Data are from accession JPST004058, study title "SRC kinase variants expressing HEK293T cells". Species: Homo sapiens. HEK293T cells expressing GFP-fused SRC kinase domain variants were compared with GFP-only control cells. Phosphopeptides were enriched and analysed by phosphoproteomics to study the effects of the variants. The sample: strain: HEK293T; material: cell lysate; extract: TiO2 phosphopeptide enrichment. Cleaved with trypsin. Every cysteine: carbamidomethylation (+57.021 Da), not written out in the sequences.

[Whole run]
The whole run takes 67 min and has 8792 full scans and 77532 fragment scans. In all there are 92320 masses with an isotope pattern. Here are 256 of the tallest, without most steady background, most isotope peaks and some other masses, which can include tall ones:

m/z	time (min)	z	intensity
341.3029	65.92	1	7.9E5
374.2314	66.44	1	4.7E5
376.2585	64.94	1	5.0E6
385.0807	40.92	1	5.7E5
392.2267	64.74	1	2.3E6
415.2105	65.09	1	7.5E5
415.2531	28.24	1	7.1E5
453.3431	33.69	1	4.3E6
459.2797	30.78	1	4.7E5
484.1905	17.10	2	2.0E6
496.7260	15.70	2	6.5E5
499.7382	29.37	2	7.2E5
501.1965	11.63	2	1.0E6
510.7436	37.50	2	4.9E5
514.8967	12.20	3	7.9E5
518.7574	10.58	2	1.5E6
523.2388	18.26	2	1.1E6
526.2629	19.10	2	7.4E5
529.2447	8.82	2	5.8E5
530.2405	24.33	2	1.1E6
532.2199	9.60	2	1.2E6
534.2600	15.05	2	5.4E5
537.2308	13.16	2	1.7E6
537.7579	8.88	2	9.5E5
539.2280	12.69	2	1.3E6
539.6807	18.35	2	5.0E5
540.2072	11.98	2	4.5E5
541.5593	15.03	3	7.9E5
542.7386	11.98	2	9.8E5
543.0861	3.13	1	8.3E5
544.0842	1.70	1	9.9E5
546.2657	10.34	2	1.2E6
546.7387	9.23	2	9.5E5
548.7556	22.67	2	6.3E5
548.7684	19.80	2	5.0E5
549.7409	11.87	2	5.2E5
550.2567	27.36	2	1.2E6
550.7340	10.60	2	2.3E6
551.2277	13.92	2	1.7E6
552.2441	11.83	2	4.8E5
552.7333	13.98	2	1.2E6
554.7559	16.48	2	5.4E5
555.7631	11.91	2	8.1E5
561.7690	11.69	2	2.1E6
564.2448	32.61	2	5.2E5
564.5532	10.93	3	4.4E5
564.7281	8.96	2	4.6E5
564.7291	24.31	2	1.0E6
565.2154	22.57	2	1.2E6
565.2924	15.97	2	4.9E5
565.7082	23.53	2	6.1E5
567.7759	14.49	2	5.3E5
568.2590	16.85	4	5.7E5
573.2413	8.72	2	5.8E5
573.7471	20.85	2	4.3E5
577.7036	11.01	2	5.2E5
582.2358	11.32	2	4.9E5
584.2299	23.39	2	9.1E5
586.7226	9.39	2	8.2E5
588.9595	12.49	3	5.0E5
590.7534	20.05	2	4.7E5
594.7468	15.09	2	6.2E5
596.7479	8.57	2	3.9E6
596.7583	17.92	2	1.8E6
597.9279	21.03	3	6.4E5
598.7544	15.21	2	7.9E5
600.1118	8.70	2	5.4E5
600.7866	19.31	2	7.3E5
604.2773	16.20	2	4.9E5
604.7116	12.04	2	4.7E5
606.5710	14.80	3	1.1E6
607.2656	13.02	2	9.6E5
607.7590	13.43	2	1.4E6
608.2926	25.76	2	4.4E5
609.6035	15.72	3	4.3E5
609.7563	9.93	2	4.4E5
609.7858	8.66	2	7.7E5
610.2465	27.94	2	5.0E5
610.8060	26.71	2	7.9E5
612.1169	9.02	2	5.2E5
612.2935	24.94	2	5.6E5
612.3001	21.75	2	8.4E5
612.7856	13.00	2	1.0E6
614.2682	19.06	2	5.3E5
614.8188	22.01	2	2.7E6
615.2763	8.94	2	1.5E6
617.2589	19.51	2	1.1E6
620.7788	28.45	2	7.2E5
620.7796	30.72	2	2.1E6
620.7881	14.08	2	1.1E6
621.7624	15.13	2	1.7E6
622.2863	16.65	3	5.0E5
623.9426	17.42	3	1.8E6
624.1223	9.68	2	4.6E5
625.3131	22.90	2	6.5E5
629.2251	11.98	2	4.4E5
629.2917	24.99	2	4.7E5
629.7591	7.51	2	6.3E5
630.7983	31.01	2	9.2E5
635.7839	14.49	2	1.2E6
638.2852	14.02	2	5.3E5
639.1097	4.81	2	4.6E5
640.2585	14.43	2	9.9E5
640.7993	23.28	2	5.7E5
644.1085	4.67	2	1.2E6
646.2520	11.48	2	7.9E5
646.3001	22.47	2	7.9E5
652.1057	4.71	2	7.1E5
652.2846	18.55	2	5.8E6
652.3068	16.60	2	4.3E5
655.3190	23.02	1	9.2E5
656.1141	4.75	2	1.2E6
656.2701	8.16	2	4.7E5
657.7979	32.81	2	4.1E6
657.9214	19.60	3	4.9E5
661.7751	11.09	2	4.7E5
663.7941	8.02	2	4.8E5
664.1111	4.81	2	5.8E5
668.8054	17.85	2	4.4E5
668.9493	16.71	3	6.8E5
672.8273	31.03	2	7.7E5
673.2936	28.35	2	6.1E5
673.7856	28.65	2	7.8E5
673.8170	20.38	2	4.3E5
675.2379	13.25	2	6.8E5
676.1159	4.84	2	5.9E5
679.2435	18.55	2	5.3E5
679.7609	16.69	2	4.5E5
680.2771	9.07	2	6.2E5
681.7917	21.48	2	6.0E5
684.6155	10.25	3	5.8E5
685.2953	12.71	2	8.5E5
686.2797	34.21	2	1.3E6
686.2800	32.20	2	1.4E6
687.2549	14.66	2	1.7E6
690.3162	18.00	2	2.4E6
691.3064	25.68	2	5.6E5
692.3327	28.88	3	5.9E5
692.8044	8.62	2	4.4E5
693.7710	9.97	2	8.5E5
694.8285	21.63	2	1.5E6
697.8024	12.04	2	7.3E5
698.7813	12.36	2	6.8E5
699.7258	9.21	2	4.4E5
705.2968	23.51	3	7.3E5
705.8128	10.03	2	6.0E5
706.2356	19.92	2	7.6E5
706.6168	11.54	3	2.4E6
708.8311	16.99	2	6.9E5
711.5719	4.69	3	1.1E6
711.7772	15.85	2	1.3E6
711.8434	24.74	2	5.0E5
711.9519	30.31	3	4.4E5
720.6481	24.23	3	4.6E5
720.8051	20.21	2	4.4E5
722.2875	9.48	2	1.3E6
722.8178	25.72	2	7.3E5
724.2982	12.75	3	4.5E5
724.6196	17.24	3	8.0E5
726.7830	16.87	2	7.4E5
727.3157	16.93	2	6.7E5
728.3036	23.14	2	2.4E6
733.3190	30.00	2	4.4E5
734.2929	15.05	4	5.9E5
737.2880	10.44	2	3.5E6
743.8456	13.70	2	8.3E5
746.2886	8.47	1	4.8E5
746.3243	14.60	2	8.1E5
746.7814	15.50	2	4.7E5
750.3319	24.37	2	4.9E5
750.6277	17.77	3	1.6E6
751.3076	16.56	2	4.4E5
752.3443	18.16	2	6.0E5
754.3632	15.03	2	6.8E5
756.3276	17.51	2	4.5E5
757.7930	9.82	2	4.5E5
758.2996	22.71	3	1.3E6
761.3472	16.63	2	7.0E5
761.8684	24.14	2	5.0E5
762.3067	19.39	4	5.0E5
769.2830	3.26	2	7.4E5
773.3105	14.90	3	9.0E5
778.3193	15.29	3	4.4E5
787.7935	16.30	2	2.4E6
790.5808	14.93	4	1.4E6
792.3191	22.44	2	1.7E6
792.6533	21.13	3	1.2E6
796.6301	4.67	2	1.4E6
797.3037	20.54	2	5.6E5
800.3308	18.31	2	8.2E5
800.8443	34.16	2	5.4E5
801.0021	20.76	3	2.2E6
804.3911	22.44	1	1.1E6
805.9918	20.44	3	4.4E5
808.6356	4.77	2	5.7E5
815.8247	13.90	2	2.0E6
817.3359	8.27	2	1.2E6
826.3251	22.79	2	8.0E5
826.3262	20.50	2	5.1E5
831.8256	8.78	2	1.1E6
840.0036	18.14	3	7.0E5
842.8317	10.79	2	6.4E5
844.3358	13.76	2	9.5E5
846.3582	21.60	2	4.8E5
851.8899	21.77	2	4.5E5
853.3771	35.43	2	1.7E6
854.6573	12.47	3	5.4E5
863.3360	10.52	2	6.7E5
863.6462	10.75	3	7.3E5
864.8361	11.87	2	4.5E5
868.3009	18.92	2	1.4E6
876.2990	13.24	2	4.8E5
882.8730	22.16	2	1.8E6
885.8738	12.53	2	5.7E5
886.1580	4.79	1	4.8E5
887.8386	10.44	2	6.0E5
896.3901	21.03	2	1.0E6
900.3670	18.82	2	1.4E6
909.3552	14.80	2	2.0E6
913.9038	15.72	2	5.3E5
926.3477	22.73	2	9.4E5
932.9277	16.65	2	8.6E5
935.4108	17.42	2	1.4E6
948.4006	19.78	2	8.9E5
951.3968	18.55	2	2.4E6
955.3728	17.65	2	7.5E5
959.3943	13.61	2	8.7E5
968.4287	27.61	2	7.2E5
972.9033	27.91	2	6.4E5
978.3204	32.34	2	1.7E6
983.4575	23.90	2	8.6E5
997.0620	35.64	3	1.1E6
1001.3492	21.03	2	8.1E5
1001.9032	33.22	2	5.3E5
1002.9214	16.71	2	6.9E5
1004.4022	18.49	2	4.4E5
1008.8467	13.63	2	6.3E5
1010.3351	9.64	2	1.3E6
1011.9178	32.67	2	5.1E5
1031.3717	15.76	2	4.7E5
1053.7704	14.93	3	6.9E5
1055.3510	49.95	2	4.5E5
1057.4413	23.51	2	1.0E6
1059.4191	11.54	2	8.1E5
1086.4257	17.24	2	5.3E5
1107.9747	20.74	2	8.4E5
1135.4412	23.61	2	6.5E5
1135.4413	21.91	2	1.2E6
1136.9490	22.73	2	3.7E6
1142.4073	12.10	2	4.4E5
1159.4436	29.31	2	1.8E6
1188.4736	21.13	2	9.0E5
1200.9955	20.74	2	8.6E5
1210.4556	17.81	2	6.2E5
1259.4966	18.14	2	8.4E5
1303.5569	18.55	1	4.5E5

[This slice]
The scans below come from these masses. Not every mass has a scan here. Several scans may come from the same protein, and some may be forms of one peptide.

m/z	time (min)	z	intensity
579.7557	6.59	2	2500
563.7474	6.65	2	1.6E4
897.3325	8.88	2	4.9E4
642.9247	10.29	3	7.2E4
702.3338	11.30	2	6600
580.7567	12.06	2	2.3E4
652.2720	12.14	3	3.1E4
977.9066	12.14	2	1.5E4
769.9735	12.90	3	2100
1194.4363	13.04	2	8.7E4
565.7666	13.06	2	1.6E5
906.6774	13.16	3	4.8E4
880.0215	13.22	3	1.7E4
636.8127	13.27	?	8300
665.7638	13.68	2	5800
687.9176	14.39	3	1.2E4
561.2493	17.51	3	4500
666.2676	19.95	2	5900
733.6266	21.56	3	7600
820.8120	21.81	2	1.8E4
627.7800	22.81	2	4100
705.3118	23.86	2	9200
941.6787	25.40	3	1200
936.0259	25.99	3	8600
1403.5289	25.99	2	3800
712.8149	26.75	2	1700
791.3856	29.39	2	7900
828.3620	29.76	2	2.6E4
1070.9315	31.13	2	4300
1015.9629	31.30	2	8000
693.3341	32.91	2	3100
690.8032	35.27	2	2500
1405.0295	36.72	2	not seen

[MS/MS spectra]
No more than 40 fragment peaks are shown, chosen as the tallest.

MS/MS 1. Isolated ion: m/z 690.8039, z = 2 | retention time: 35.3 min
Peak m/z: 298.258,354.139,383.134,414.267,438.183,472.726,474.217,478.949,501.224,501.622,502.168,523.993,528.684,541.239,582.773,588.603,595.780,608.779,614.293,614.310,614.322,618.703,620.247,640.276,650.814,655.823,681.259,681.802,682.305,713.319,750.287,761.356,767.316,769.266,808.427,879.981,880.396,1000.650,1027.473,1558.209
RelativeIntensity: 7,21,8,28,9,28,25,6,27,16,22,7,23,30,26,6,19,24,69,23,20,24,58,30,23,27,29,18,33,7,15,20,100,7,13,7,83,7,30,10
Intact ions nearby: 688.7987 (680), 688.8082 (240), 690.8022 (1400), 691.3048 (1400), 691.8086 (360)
Labelled peaks:
620.247 y4
767.316 y5 +F
880.396 y6 +I
1027.473 y7 +F
582.773 y8^2 +H
640.276 y9^2 +D
354.139 b3 +TDH
614.293 b5 +FI
761.356 b6 +F
502.168 y3-NH3
750.287 y5-NH3
681.802 precursor-H2O^2
Ranking:
1) TDHFIFTY(ph)TR (almost certain)

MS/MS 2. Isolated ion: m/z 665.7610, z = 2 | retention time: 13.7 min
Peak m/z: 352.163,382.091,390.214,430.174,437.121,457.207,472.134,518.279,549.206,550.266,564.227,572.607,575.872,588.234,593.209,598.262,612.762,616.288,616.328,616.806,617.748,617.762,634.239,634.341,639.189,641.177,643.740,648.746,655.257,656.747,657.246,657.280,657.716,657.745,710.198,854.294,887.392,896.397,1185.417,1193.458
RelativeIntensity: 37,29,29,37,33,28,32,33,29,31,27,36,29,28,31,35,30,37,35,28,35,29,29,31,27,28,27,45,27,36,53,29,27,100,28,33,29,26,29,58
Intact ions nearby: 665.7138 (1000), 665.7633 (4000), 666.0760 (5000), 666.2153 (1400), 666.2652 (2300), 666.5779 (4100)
Labelled peaks:
1193.458 y9
641.177 b4
854.294 b6 +VN
588.234 y9-H2O^2
656.747 precursor-H2O^2
657.246 precursor-NH3^2
Ranking:
1) HY(ph)MEVNSNEK (highly likely)

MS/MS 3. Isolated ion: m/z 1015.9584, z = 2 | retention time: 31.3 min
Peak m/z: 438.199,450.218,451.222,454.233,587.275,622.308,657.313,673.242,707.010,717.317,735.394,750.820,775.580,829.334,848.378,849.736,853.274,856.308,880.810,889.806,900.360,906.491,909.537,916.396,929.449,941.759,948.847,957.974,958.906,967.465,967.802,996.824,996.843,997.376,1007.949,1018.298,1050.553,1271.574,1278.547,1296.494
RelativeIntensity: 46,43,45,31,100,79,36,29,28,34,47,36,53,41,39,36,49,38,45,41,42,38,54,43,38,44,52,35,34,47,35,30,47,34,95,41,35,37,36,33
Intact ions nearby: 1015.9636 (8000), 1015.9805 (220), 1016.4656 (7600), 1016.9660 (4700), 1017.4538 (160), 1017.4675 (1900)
Labelled peaks:
450.218 y4
622.308 y6 +AT
735.394 y7 +L
587.275 b6
454.233 b5-H2O
1278.547 b13-H2O
Ranking:
1) VTAEADSSS(ph)PTGILATSESK (less likely)
2) VTAEADSS(ph)SPTGILATSESK (less likely)
3) VTAEADSSSPT(ph)GILATSESK (less likely)
4) VTAEADS(ph)SSPTGILATSESK (less likely)
Localization is not certain.

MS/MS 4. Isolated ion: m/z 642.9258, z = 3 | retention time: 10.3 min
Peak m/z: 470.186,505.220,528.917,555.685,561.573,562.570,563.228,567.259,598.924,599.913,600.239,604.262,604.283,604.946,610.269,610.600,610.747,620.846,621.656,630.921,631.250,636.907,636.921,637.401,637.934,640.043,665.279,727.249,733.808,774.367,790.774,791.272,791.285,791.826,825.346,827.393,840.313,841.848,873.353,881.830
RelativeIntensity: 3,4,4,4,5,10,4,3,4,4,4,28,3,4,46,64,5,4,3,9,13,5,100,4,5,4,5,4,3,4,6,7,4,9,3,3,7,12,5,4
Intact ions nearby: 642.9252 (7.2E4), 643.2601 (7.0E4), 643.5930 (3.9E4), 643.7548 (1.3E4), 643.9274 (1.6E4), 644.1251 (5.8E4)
Labelled peaks:
665.279 y11^2
733.808 y12^2 +H
841.848 y14^2 +TD
599.913 y15^3 +D
727.249 b6
790.774 b13^2
840.313 b14^2 +V
774.367 y7-H3PO4
881.830 b15-H2O^2
610.269 precursor-H3PO4^3
636.921 precursor-H2O^3
610.600 precursor-H3PO4^3 isotope
791.272 b13^2 isotope
Ranking:
1) EDTDHEEKAS(ph)NEDVTK (more likely than not)
2) EDTDHEEKASNEDVT(ph)K (less likely)
Localization is not certain.

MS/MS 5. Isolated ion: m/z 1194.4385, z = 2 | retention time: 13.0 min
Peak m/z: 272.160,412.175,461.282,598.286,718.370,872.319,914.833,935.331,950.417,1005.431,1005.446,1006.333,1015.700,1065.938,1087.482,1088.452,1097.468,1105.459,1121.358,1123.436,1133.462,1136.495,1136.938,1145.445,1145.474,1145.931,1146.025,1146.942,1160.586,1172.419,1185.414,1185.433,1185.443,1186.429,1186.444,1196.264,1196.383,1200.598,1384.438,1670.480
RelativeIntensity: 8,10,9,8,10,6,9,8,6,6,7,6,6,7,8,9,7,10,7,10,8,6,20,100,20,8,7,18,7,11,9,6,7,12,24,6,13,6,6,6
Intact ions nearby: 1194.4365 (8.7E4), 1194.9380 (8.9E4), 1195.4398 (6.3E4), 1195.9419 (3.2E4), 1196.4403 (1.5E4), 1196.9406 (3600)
Labelled peaks:
718.370 y6
1005.446 y9 +GDD
1670.480 b15
872.319 y15-H3PO4^2
1006.333 y17-H2O^2
1145.445 precursor-H3PO4^2
1185.433 precursor-H2O^2
Ranking:
1) TGVTSTS(ph)DS(ph)EEEGDDQEGEKK (less likely)
2) T(ph)GVTSTSDS(ph)EEEGDDQEGEKK (less likely)
3) T(ph)GVTSTS(ph)DSEEEGDDQEGEKK (less likely)
Localization is not certain.

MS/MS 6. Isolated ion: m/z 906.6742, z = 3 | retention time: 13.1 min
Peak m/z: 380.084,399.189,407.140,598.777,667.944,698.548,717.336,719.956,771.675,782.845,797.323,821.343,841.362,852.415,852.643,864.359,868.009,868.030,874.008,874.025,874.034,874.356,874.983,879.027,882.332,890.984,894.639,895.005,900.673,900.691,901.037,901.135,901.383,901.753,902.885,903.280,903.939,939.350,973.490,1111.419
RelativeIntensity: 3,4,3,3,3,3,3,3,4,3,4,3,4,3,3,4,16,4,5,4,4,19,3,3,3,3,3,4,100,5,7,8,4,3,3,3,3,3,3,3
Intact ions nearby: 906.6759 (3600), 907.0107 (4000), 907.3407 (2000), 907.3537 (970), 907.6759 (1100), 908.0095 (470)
Labelled peaks:
939.350 y15^2
1111.419 y18^2 +SKE
973.490 y9-H3PO4
380.084 b3-H2O
399.189 b4-H3PO4
874.008 precursor-H3PO4^3
900.673 precursor-H2O^3
Ranking:
1) ETS(ph)VSKEDT(ph)DHEEKAS(ph)NEDVTK (less likely)
2) ETS(ph)VS(ph)KEDTDHEEKAS(ph)NEDVTK (less likely)
3) ET(ph)SVSKEDT(ph)DHEEKAS(ph)NEDVTK (less likely)
Localization is not certain.

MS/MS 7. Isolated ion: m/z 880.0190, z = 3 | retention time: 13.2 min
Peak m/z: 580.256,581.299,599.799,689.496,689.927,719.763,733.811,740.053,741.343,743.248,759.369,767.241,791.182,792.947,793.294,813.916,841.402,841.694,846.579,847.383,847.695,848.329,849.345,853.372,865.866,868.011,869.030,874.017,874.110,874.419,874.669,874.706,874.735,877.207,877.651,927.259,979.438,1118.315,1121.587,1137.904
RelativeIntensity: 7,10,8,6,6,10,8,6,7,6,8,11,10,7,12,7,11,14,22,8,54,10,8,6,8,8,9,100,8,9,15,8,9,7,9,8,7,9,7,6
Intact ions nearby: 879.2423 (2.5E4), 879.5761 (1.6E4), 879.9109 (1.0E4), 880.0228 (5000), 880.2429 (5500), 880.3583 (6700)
Labelled peaks:
733.811 y12^2
719.763 b12^2
848.329 b14^2 +EK
1137.904 b19-NH3^2
874.017 precursor-H2O^3
Ranking:
1) ETS(ph)VSKEDTDHEEKAS(ph)NEDVTK (less likely)
2) ETSVS(ph)KEDTDHEEKAS(ph)NEDVTK (less likely)
3) ET(ph)SVSKEDTDHEEKAS(ph)NEDVTK (less likely)
4) ETS(ph)VSKEDTDHEEKASNEDVT(ph)K (less likely)
Localization is not certain.

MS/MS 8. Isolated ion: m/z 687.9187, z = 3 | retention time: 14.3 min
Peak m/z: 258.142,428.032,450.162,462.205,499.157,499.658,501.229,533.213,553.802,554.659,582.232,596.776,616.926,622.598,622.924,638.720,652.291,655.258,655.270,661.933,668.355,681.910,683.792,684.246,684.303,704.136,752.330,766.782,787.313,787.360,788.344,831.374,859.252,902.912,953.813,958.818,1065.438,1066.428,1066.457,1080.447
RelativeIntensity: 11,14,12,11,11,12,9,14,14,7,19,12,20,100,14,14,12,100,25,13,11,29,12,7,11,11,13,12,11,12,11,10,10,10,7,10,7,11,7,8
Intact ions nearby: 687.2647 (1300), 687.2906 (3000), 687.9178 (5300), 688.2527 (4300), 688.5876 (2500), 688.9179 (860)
Labelled peaks:
499.157 y7^2
1065.438 b8
766.782 b11^2 +Y(ph)HS
258.142 y2-H2O
655.258 precursor-H3PO4^3
681.910 precursor-H2O^3
499.658 y7^2 isotope
Ranking:
1) RHQYSDYDY(ph)HSS(ph)SEK (less likely)
2) RHQYSDYDY(ph)HSSS(ph)EK (less likely)
3) RHQYSDYDY(ph)HS(ph)SSEK (less likely)
Localization is not certain.

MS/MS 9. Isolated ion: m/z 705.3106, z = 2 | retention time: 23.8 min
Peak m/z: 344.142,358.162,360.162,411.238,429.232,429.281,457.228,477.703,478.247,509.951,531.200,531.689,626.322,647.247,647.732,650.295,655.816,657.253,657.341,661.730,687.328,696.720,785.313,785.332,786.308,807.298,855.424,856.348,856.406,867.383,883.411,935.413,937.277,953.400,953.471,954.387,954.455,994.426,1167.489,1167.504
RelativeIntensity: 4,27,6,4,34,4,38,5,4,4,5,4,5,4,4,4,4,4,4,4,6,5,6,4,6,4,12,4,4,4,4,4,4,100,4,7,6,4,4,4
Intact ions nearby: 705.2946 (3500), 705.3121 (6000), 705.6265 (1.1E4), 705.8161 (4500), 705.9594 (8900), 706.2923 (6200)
Labelled peaks:
785.313 y7
856.348 y8 +A
953.400 y9 +P
1167.489 y11 +DV
358.162 b3 +IED
457.228 b4 +V
687.328 y7-H3PO4
855.424 y9-H3PO4
429.232 a4
Ranking:
1) IEDVPAPSTS(ph)ADK (about even)
2) IEDVPAPS(ph)TSADK (less likely)
3) IEDVPAPST(ph)SADK (less likely)
Localization is not certain.

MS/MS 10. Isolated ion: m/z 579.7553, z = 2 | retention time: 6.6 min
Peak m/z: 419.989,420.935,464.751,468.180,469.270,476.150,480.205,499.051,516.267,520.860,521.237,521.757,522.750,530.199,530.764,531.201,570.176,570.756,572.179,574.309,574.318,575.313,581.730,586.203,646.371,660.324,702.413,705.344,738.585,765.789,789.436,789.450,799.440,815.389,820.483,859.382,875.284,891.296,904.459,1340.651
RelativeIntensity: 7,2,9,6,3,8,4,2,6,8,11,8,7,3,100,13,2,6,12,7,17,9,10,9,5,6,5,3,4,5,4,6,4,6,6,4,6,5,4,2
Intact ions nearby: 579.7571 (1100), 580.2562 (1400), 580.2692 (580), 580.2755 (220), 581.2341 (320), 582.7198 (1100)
Labelled peaks:
574.318 y6
702.413 y7 +K
789.450 y8 +S
904.459 y9 +D
530.764 precursor-H3PO4^2
570.756 precursor-H2O^2
Ranking:
1) S(ph)SDSKPGVSSK (more likely than not)
2) SS(ph)DSKPGVSSK (less likely)
Localization is not certain.

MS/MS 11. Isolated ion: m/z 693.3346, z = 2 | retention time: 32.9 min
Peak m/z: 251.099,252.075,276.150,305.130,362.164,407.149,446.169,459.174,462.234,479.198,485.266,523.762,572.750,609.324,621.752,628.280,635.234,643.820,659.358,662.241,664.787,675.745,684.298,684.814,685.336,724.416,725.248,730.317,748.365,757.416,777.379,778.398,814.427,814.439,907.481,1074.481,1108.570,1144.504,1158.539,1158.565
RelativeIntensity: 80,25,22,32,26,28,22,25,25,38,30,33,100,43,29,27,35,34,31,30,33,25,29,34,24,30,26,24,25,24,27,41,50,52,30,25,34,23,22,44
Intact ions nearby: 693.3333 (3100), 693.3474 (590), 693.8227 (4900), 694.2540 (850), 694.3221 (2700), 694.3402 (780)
Labelled peaks:
276.150 y2 +EK
609.324 y5 +YGL
907.481 y8 +GQL
251.099 a2
684.814 precursor-NH3^2
Ranking:
1) DYEAGQLYGLEK (highly likely)

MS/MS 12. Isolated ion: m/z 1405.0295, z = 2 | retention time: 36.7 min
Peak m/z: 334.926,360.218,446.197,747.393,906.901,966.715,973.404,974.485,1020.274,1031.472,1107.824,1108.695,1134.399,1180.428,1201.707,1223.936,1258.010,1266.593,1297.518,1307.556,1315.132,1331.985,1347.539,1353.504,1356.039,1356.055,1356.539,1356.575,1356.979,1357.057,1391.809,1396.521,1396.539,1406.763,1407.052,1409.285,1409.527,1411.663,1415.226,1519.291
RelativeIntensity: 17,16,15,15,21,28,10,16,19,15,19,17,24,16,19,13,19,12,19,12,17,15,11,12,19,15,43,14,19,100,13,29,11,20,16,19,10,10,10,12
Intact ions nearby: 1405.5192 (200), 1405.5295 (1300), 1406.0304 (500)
Labelled peaks:
360.218 y3 +VNK
974.485 y8
1266.593 y10 +YE
1223.936 y19^2
1331.985 b21^2
446.197 b4-H2O
1356.039 precursor-H3PO4^2
1396.521 precursor-NH3^2
1356.539 precursor-H3PO4^2 isotope
Ranking:
1) NTFTAWS(ph)DEES(ph)DYEIDDRDVNK (less likely)
2) NTFT(ph)AWSDEES(ph)DYEIDDRDVNK (less likely)
3) NTFT(ph)AWS(ph)DEESDYEIDDRDVNK (less likely)
4) NT(ph)FTAWSDEES(ph)DYEIDDRDVNK (less likely)
Localization is not certain.

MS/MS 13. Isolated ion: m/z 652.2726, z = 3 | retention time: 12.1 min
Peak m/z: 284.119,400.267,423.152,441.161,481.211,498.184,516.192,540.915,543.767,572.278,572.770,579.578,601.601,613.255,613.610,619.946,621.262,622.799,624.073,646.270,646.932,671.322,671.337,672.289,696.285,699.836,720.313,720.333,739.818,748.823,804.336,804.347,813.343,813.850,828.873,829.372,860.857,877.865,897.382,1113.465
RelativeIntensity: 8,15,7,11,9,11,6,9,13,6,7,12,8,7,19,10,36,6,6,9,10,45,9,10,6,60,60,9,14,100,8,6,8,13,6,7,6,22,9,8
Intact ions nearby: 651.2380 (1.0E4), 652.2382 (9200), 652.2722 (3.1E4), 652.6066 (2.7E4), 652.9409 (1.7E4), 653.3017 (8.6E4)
Labelled peaks:
400.267 y3 +PRK
897.382 y7
1113.465 y9 +SE
621.262 y11^2 +GA
720.313 y13^2 +PT
748.823 y14^2 +G
813.343 y15^2 +E
877.865 y16^2 +E
516.192 b5
543.767 y10-H3PO4^2
572.278 y11-H3PO4^2
622.799 y12-H3PO4^2
671.322 y13-H3PO4^2
699.836 y14-H3PO4^2
739.818 y14-H2O^2
804.336 y15-H2O^2
828.873 y16-H3PO4^2
441.161 b4-H2O
498.184 b5-H2O
696.285 b7-H2O
646.270 precursor-H2O^3
813.850 y15^2 isotope
829.372 y16-H3PO4^2 isotope
Ranking:
1) EAEEGPTGASESQDS(ph)PRK (highly likely)
2) EAEEGPTGASES(ph)QDSPRK (less likely)
Localization is not certain.

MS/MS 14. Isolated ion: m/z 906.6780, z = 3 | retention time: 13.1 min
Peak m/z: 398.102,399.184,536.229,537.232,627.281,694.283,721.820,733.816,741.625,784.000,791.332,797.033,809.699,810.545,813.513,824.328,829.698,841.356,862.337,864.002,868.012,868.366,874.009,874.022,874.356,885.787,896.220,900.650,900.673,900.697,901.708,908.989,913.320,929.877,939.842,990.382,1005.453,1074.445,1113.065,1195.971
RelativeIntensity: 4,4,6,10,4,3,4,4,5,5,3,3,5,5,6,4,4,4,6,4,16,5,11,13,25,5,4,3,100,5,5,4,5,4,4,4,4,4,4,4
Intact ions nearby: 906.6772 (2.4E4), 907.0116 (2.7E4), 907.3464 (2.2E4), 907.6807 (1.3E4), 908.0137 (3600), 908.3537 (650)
Labelled peaks:
536.229 y9^2
733.816 y12^2 +HEE
791.332 y13^2 +D
398.102 b3 +ETS(ph)
399.184 b4-H3PO4
694.283 b6-H3PO4
874.022 precursor-H3PO4^3
900.673 precursor-H2O^3
874.356 precursor-H3PO4^3 isotope
Ranking:
1) ETS(ph)VS(ph)KEDTDHEEKAS(ph)NEDVTK (less likely)
2) ETS(ph)VS(ph)KEDTDHEEKASNEDVT(ph)K (less likely)
3) ET(ph)SVS(ph)KEDTDHEEKAS(ph)NEDVTK (less likely)
Localization is not certain.

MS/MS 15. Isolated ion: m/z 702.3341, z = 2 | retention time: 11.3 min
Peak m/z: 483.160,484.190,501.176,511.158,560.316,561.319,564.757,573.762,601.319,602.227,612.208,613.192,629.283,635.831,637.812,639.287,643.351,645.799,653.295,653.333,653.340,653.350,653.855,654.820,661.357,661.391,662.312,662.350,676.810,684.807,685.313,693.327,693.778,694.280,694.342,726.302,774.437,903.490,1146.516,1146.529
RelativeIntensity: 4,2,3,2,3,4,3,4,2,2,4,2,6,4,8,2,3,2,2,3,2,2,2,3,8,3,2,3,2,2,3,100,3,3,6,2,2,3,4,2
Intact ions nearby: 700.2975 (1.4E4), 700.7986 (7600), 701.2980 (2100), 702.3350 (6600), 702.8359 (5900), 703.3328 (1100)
Labelled peaks:
560.316 y4
661.357 y5 +T
774.437 y6 +I
903.490 y7 +E
1146.516 y8 +Y(ph)
573.762 y8^2
637.812 y9^2 +K
501.176 b3 +EKY(ph)
629.283 b9^2
643.351 y5-H2O
564.757 y8-H2O^2
483.160 b3-H2O
612.208 b4-H2O
613.192 b4-NH3
653.340 precursor-H3PO4^2
693.327 precursor-H2O^2
Ranking:
1) EKY(ph)EITEQRK (almost certain)

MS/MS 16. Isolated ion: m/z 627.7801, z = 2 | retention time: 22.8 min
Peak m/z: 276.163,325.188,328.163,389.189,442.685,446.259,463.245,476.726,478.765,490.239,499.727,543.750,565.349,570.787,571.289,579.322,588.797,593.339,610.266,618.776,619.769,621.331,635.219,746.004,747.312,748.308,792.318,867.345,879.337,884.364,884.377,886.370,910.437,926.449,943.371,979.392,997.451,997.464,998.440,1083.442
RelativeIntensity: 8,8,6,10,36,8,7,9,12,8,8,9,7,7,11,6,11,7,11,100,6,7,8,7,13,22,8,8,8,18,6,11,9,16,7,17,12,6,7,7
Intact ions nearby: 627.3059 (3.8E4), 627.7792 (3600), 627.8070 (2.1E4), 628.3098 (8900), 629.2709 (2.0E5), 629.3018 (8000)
Labelled peaks:
276.163 y2 +TR
747.312 y5 +LY(ph)D
884.364 y6 +H
442.685 y6^2
997.451 y7 +L
621.331 b5
979.392 b7 +Y(ph)D
867.345 y6-NH3
490.239 b4-H2O
593.339 a5
618.776 precursor-H2O^2
Ranking:
1) EQLHLY(ph)DTR (almost certain)

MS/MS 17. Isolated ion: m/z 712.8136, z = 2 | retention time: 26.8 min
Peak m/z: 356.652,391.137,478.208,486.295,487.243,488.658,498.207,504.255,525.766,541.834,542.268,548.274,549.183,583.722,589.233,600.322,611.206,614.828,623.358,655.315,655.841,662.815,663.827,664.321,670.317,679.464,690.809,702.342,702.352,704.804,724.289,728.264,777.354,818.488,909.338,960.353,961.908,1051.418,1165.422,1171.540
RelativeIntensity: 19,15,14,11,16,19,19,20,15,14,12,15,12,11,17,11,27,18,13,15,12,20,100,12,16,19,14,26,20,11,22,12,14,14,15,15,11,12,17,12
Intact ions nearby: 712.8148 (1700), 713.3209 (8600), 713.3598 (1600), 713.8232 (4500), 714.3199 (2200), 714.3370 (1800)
Labelled peaks:
486.295 y4
1165.422 b9
478.208 b4-H3PO4
663.827 precursor-H3PO4^2
Ranking:
1) RHDS(ph)DTFPELK (more likely than not)
2) RHDSDT(ph)FPELK (less likely)
Localization is not certain.

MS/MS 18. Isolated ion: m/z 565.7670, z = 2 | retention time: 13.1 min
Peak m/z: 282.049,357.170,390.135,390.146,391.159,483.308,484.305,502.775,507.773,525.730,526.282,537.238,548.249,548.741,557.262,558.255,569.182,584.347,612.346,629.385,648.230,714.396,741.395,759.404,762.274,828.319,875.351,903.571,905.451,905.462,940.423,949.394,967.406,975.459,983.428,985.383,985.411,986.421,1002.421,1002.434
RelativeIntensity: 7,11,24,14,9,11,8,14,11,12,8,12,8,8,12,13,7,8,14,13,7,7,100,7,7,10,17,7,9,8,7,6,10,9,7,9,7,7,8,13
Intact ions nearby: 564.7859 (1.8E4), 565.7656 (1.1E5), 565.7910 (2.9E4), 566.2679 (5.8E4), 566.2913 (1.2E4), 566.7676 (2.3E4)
Labelled peaks:
390.146 y2 +Y(ph)K
648.230 y4 +EE
762.274 y5 +N
875.351 y6 +I
483.308 b4
612.346 b5 +E
741.395 b6 +E
967.406 b7-NH3
557.262 precursor-NH3^2
Ranking:
1) RVINEEY(ph)K (almost certain)

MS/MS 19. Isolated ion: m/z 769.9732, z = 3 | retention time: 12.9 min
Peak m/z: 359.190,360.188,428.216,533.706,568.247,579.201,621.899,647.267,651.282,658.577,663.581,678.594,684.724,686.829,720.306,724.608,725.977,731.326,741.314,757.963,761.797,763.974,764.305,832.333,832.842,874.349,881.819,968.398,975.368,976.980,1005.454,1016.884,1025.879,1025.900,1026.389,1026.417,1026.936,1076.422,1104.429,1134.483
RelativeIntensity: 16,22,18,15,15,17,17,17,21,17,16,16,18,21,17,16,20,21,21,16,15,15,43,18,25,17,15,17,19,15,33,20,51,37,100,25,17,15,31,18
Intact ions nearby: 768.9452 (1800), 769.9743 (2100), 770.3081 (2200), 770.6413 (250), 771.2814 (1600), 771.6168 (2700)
Labelled peaks:
1005.454 y9
1134.483 y10 +E
975.368 y17^2
1025.879 y18^2 +T
359.190 b4
832.333 y15-H3PO4^2
1016.884 y18-H2O^2
1026.417 y19-H3PO4^2
428.216 b5-H2O
731.326 b8-H3PO4
1076.422 b11-H3PO4
763.974 precursor-H2O^3
832.842 y15-H3PO4^2 isotope
1026.389 y18^2 isotope
Ranking:
1) TGVTSTS(ph)DSEEEGDDQEGEKK (about even)
2) TGVTSTSDS(ph)EEEGDDQEGEKK (less likely)
Localization is not certain.

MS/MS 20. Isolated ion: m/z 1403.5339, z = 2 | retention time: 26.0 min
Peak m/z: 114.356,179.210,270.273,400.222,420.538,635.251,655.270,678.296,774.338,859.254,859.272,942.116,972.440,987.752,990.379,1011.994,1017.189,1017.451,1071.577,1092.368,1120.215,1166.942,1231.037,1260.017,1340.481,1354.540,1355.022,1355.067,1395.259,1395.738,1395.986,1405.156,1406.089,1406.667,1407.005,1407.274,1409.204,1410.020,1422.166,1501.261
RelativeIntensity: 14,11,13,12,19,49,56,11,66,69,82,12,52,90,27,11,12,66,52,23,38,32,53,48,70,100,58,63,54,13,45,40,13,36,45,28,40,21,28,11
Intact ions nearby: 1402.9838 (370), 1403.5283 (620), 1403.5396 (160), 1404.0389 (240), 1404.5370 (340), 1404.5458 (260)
Labelled peaks:
635.251 y5
859.272 y7 +GS(ph)
774.338 b7
1017.451 b9 +EN
1354.540 precursor-H3PO4^2
Ranking:
1) TEDESLVENNDNIDETEGS(ph)EEDDK (about even)

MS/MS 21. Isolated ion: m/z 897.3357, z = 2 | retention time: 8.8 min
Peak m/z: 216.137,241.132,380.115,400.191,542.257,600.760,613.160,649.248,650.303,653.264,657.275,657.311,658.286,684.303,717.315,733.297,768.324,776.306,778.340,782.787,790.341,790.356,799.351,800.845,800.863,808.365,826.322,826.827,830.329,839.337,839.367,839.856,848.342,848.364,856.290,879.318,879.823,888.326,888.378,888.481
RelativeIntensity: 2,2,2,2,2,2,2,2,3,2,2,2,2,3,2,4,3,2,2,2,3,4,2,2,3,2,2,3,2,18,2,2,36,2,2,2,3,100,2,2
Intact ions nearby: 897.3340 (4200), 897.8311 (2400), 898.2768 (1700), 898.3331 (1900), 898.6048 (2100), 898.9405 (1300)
Labelled peaks:
542.257 y4
657.275 y5 +D
649.248 y10^2
733.297 y12-H3PO4^2
848.342 precursor-H3PO4^2
888.326 precursor-H2O^2
Ranking:
1) ETS(ph)VS(ph)KEDTDHEEK (about even)
2) ETS(ph)VSKEDT(ph)DHEEK (less likely)
Localization is not certain.

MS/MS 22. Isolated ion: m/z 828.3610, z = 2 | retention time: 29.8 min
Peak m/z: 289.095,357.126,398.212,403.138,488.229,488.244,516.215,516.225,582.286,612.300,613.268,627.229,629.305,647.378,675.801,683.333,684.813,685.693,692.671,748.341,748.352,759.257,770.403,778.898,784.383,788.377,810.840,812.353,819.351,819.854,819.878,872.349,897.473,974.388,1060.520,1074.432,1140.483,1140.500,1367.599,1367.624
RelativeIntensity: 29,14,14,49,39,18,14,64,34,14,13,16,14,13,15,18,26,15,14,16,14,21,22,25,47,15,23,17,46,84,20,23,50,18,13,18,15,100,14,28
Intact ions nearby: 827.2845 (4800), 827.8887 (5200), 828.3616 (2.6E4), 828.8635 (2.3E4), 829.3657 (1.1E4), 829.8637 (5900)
Labelled peaks:
582.286 y6
683.333 y7 +T
784.383 y8 +T
897.473 y9 +L
1140.500 y10 +Y(ph)
1367.624 y12 +NI
748.341 y13^2 +Q
289.095 b2 +CQ
403.138 b3 +N
516.225 b4 +I
759.257 b5 +Y(ph)
872.349 b6 +L
1074.432 b8 +TT
675.801 y12-NH3^2
488.229 a4
819.351 precursor-H2O^2
819.854 precursor-NH3^2
Ranking:
1) CQNIY(ph)LTTGYAGSK (almost certain)

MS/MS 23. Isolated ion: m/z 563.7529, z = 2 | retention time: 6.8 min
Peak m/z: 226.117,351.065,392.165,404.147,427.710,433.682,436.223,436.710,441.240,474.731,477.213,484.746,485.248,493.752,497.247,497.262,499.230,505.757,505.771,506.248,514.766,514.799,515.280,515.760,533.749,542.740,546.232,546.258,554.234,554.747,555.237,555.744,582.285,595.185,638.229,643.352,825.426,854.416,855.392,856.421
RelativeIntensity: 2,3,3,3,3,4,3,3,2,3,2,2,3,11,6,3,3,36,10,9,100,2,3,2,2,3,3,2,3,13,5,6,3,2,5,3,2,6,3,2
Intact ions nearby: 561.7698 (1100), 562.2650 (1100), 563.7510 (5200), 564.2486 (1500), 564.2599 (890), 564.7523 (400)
Labelled peaks:
499.230 y7^2
854.416 b7-H3PO4
427.710 b7-H3PO4^2
514.766 precursor-H3PO4^2
554.747 precursor-H2O^2
555.237 precursor-NH3^2
555.744 precursor-NH3^2 isotope
Ranking:
1) ERDLS(ph)RDR (highly likely)

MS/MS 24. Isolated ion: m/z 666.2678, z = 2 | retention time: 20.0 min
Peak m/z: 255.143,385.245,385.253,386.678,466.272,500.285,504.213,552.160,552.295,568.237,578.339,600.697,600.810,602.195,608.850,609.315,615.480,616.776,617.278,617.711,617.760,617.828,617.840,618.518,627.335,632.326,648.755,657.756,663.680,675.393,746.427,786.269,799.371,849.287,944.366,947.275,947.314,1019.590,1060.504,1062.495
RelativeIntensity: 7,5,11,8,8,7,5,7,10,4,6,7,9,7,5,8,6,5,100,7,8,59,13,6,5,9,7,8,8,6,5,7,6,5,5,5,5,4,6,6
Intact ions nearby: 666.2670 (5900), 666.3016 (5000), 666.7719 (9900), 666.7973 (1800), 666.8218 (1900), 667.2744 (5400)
Labelled peaks:
385.253 y3 +LPR
500.285 y4 +D
602.195 b4
947.275 b7 +DDD
255.143 y2-NH3
799.371 y7-H3PO4
504.213 b4-H3PO4
849.287 b7-H3PO4
617.278 precursor-H3PO4^2
657.756 precursor-NH3^2
Ranking:
1) RYDS(ph)DDDLPR (highly likely)
2) RY(ph)DSDDDLPR (less likely)
Localization is not certain.

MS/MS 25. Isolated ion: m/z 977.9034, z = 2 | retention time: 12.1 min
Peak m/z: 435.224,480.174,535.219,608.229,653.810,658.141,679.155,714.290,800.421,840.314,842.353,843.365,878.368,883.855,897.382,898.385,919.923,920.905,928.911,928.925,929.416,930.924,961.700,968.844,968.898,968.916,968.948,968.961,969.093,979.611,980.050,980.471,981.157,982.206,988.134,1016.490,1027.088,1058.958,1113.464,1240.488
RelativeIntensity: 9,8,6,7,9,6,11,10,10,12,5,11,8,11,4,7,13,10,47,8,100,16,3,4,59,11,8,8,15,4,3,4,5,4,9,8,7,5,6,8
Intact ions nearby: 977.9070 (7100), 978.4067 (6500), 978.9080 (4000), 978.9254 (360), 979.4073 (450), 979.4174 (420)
Labelled peaks:
897.382 y7
1113.464 y9 +SE
714.290 b7
842.353 b9 +GA
928.911 precursor-H3PO4^2
968.898 precursor-H2O^2
929.416 precursor-H3PO4^2 isotope
Ranking:
1) EAEEGPTGASESQDS(ph)PRK (about even)
2) EAEEGPTGASES(ph)QDSPRK (less likely)
Localization is not certain.

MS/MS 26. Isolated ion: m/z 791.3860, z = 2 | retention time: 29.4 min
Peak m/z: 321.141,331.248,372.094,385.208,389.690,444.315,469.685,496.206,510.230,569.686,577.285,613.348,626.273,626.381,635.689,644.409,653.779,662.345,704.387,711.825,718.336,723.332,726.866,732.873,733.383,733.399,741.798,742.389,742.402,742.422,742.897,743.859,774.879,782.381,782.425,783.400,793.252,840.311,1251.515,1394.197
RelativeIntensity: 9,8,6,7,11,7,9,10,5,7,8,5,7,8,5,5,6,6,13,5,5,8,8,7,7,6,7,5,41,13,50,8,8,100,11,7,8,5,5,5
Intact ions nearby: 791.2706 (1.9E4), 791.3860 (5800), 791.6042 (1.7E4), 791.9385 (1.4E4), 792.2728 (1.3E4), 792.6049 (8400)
Labelled peaks:
444.315 y4
644.409 y6 +AE
726.866 y13^2
469.685 b8^2
1251.515 b11 +AEL
626.273 b11^2
718.336 b13^2 +AL
626.381 y6-H2O
496.206 b9-H2O^2
577.285 b11-H3PO4^2
742.402 precursor-H3PO4^2
782.381 precursor-H2O^2
385.208 internal AELA
742.897 precursor-H3PO4^2 isotope
Ranking:
1) ESQRS(ph)GNVAELALK (about even)
2) ES(ph)QRSGNVAELALK (about even)
Localization is not certain.

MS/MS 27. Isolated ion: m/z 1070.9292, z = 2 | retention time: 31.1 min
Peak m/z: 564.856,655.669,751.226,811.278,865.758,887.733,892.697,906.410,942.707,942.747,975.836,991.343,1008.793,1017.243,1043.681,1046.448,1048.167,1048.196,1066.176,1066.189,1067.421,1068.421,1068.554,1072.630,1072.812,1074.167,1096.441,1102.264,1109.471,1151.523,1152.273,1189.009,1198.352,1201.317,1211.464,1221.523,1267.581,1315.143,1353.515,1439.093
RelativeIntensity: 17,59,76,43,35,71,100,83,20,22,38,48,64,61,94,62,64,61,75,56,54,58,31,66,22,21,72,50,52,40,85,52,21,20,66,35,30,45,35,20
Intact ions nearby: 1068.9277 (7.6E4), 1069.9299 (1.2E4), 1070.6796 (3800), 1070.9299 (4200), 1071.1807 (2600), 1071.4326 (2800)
Labelled peaks: no assignments
Ranking: not identified

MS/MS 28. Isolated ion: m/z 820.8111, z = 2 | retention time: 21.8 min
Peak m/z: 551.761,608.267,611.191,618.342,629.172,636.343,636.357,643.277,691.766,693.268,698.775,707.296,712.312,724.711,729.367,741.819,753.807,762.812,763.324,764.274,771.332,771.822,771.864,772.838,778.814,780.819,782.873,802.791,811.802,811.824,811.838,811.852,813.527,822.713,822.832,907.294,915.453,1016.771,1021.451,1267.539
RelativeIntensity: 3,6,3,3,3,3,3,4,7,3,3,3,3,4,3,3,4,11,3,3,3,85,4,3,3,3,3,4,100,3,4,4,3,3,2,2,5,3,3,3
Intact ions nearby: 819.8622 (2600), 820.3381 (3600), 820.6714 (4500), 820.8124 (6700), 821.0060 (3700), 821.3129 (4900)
Labelled peaks:
636.343 y5
608.267 y10^2
691.766 y11^2 +S(ph)
618.342 y5-H2O
707.296 y12-H3PO4^2
907.294 b8-H3PO4
698.775 b12-H3PO4^2
771.822 precursor-H3PO4^2
811.802 precursor-H2O^2
Ranking:
1) EES(ph)DGEYDEFGRK (highly likely)

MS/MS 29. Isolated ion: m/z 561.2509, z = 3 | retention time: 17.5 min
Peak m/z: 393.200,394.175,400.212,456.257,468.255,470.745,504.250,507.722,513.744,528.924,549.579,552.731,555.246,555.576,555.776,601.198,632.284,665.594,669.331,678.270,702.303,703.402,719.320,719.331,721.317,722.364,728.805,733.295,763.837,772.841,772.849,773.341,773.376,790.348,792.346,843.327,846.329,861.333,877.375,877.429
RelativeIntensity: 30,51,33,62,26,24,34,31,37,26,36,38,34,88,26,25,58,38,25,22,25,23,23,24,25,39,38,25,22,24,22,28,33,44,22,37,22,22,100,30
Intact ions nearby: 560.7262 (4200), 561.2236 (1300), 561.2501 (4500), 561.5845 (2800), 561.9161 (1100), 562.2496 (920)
Labelled peaks:
632.284 y4
719.320 y5 +S
790.348 y6 +A
877.375 y7 +S
507.722 y8^2 +H
772.841 y13^2
763.837 y13-H2O^2
394.175 b7-H2O^2
555.246 precursor-H2O^3
555.576 precursor-NH3^3
773.341 y13^2 isotope
Ranking:
1) HTSDNIHSASLY(ph)TR (highly likely)

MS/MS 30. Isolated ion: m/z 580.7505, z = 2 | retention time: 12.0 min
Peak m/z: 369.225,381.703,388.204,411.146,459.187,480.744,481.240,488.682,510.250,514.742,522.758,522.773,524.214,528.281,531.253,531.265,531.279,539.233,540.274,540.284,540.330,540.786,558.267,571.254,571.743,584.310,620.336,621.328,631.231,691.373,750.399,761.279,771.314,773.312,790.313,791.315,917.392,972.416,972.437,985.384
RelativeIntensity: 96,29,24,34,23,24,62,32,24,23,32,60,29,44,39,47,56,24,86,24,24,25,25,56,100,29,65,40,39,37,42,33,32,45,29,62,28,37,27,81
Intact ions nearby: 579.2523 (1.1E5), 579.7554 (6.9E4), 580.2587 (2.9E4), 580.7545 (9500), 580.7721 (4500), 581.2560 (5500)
Labelled peaks:
620.336 y6
691.373 y7 +A
972.416 y9 +S(ph)N
481.240 y10-H3PO4^2
571.743 precursor-H2O^2
Ranking:
1) TSS(ph)NASTISGR (more likely than not)
2) TS(ph)SNASTISGR (less likely)
Localization is not certain.

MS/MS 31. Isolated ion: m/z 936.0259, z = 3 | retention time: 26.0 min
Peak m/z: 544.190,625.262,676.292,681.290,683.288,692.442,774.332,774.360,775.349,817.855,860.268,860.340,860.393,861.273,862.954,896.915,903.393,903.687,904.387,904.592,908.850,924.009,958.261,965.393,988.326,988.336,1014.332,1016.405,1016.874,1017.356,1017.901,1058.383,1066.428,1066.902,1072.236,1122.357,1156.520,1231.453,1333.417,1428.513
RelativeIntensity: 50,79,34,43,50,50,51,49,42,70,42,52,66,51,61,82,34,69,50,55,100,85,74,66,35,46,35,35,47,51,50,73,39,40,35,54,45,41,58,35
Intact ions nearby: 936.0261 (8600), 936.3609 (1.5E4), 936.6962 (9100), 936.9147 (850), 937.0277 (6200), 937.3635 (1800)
Labelled peaks:
988.326 y8
1016.874 y17^2
774.360 b7
903.393 b8 +E
1428.513 y12-H2O
544.190 b5-H2O
Ranking:
1) TEDESLVENNDNIDETEGS(ph)EEDDK (about even)

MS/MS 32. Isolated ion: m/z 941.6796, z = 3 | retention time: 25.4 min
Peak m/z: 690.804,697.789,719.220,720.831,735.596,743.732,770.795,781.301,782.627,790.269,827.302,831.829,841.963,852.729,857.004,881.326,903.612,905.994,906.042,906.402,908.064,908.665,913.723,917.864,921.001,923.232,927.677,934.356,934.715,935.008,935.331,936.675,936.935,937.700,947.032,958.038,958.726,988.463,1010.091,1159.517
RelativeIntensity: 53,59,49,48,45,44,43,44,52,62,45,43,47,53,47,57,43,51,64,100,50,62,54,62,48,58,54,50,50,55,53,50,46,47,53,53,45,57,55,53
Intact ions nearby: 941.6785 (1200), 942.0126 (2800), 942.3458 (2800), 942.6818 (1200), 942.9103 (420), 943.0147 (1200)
Labelled peaks: no assignments
Ranking: no reliable match

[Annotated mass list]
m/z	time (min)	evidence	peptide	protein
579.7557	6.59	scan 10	S(ph)SDSKPGVSSK (site uncertain)	NUFIP2
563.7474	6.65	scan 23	ERDLS(ph)RDR	TJP2
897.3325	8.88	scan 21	ETS(ph)VS(ph)KEDTDHEEK (site uncertain)	PSIP1
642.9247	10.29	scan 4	EDTDHEEKAS(ph)NEDVTK (site uncertain)	PSIP1
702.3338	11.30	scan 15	EKY(ph)EITEQRK	RPL6
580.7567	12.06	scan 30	TSS(ph)NASTISGR (site uncertain)	FOXO1
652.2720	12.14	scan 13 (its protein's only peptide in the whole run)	EAEEGPTGASESQDS(ph)PRK (site uncertain)	SH3PXD2A (rests on one peptide)
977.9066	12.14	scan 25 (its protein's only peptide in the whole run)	EAEEGPTGASESQDS(ph)PRK (uncertain)	SH3PXD2A, if the peptide is right (rests on one peptide)
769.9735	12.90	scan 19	TGVTSTS(ph)DSEEEGDDQEGEKK (only a guess)	PSIP1, if the peptide is right
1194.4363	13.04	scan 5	TGVTSTS(ph)DS(ph)EEEGDDQEGEKK (only a guess)	PSIP1, if the peptide is right
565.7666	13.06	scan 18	RVINEEY(ph)K	RBBP4 (or a close relative)
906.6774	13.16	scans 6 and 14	ETS(ph)VS(ph)KEDTDHEEKAS(ph)NEDVTK (only a guess)	PSIP1, if the peptide is right
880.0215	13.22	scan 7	ETS(ph)VSKEDTDHEEKAS(ph)NEDVTK (only a guess)	PSIP1, if the peptide is right
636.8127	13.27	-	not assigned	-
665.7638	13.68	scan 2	HY(ph)MEVNSNEK	SGO2
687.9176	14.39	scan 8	RHQYSDYDY(ph)HSS(ph)SEK (only a guess)	TJP2, if the peptide is right
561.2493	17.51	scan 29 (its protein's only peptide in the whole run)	HTSDNIHSASLY(ph)TR	ASH1L (rests on one peptide)
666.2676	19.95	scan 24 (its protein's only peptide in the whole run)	RYDS(ph)DDDLPR (site uncertain)	GPR137C (rests on one peptide)
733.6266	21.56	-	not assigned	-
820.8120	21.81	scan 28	EES(ph)DGEYDEFGRK	ZRANB2
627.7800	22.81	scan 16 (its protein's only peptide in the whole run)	EQLHLY(ph)DTR	NKIRAS1 (rests on one peptide)
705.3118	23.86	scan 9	IEDVPAPSTS(ph)ADK (site uncertain)	NASP
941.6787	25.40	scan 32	not assigned	-
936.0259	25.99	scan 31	TEDESLVENNDNIDETEGS(ph)EEDDK (uncertain)	a variant or close relative of NASP, if the peptide is right
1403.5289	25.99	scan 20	TEDESLVENNDNIDETEGS(ph)EEDDK (uncertain)	a variant or close relative of NASP, if the peptide is right
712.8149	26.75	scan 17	RHDS(ph)DTFPELK (site uncertain)	BRCA1
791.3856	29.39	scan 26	ESQRS(ph)GNVAELALK (site uncertain)	NASP
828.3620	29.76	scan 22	CQNIY(ph)LTTGYAGSK	NKRF
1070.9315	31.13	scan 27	not assigned	-
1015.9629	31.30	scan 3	VTAEADSSS(ph)PTGILATSESK (only a guess)	SHTN1, if the peptide is right
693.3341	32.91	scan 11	DYEAGQLYGLEK	LARP1
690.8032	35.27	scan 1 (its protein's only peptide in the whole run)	TDHFIFTY(ph)TR	LRRC42 (rests on one peptide)
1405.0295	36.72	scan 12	NTFTAWS(ph)DEES(ph)DYEIDDRDVNK (only a guess)	LARP1, if the peptide is right

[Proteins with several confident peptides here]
- Scans 4 and 21: 2 peptides of PC4 and SFRS1-interacting protein (PSIP1, O75475). These scans cover residues 114-135 of its 530 residues. Scans 5, 6, 7, 14 and 19 may belong here too.
- Scans 9 and 26: 2 peptides of Nuclear autoantigenic sperm protein (NASP, P49321). These scans cover residues 21-33 and 658-671 of its 788 residues. Scans 20 and 31 may belong here too.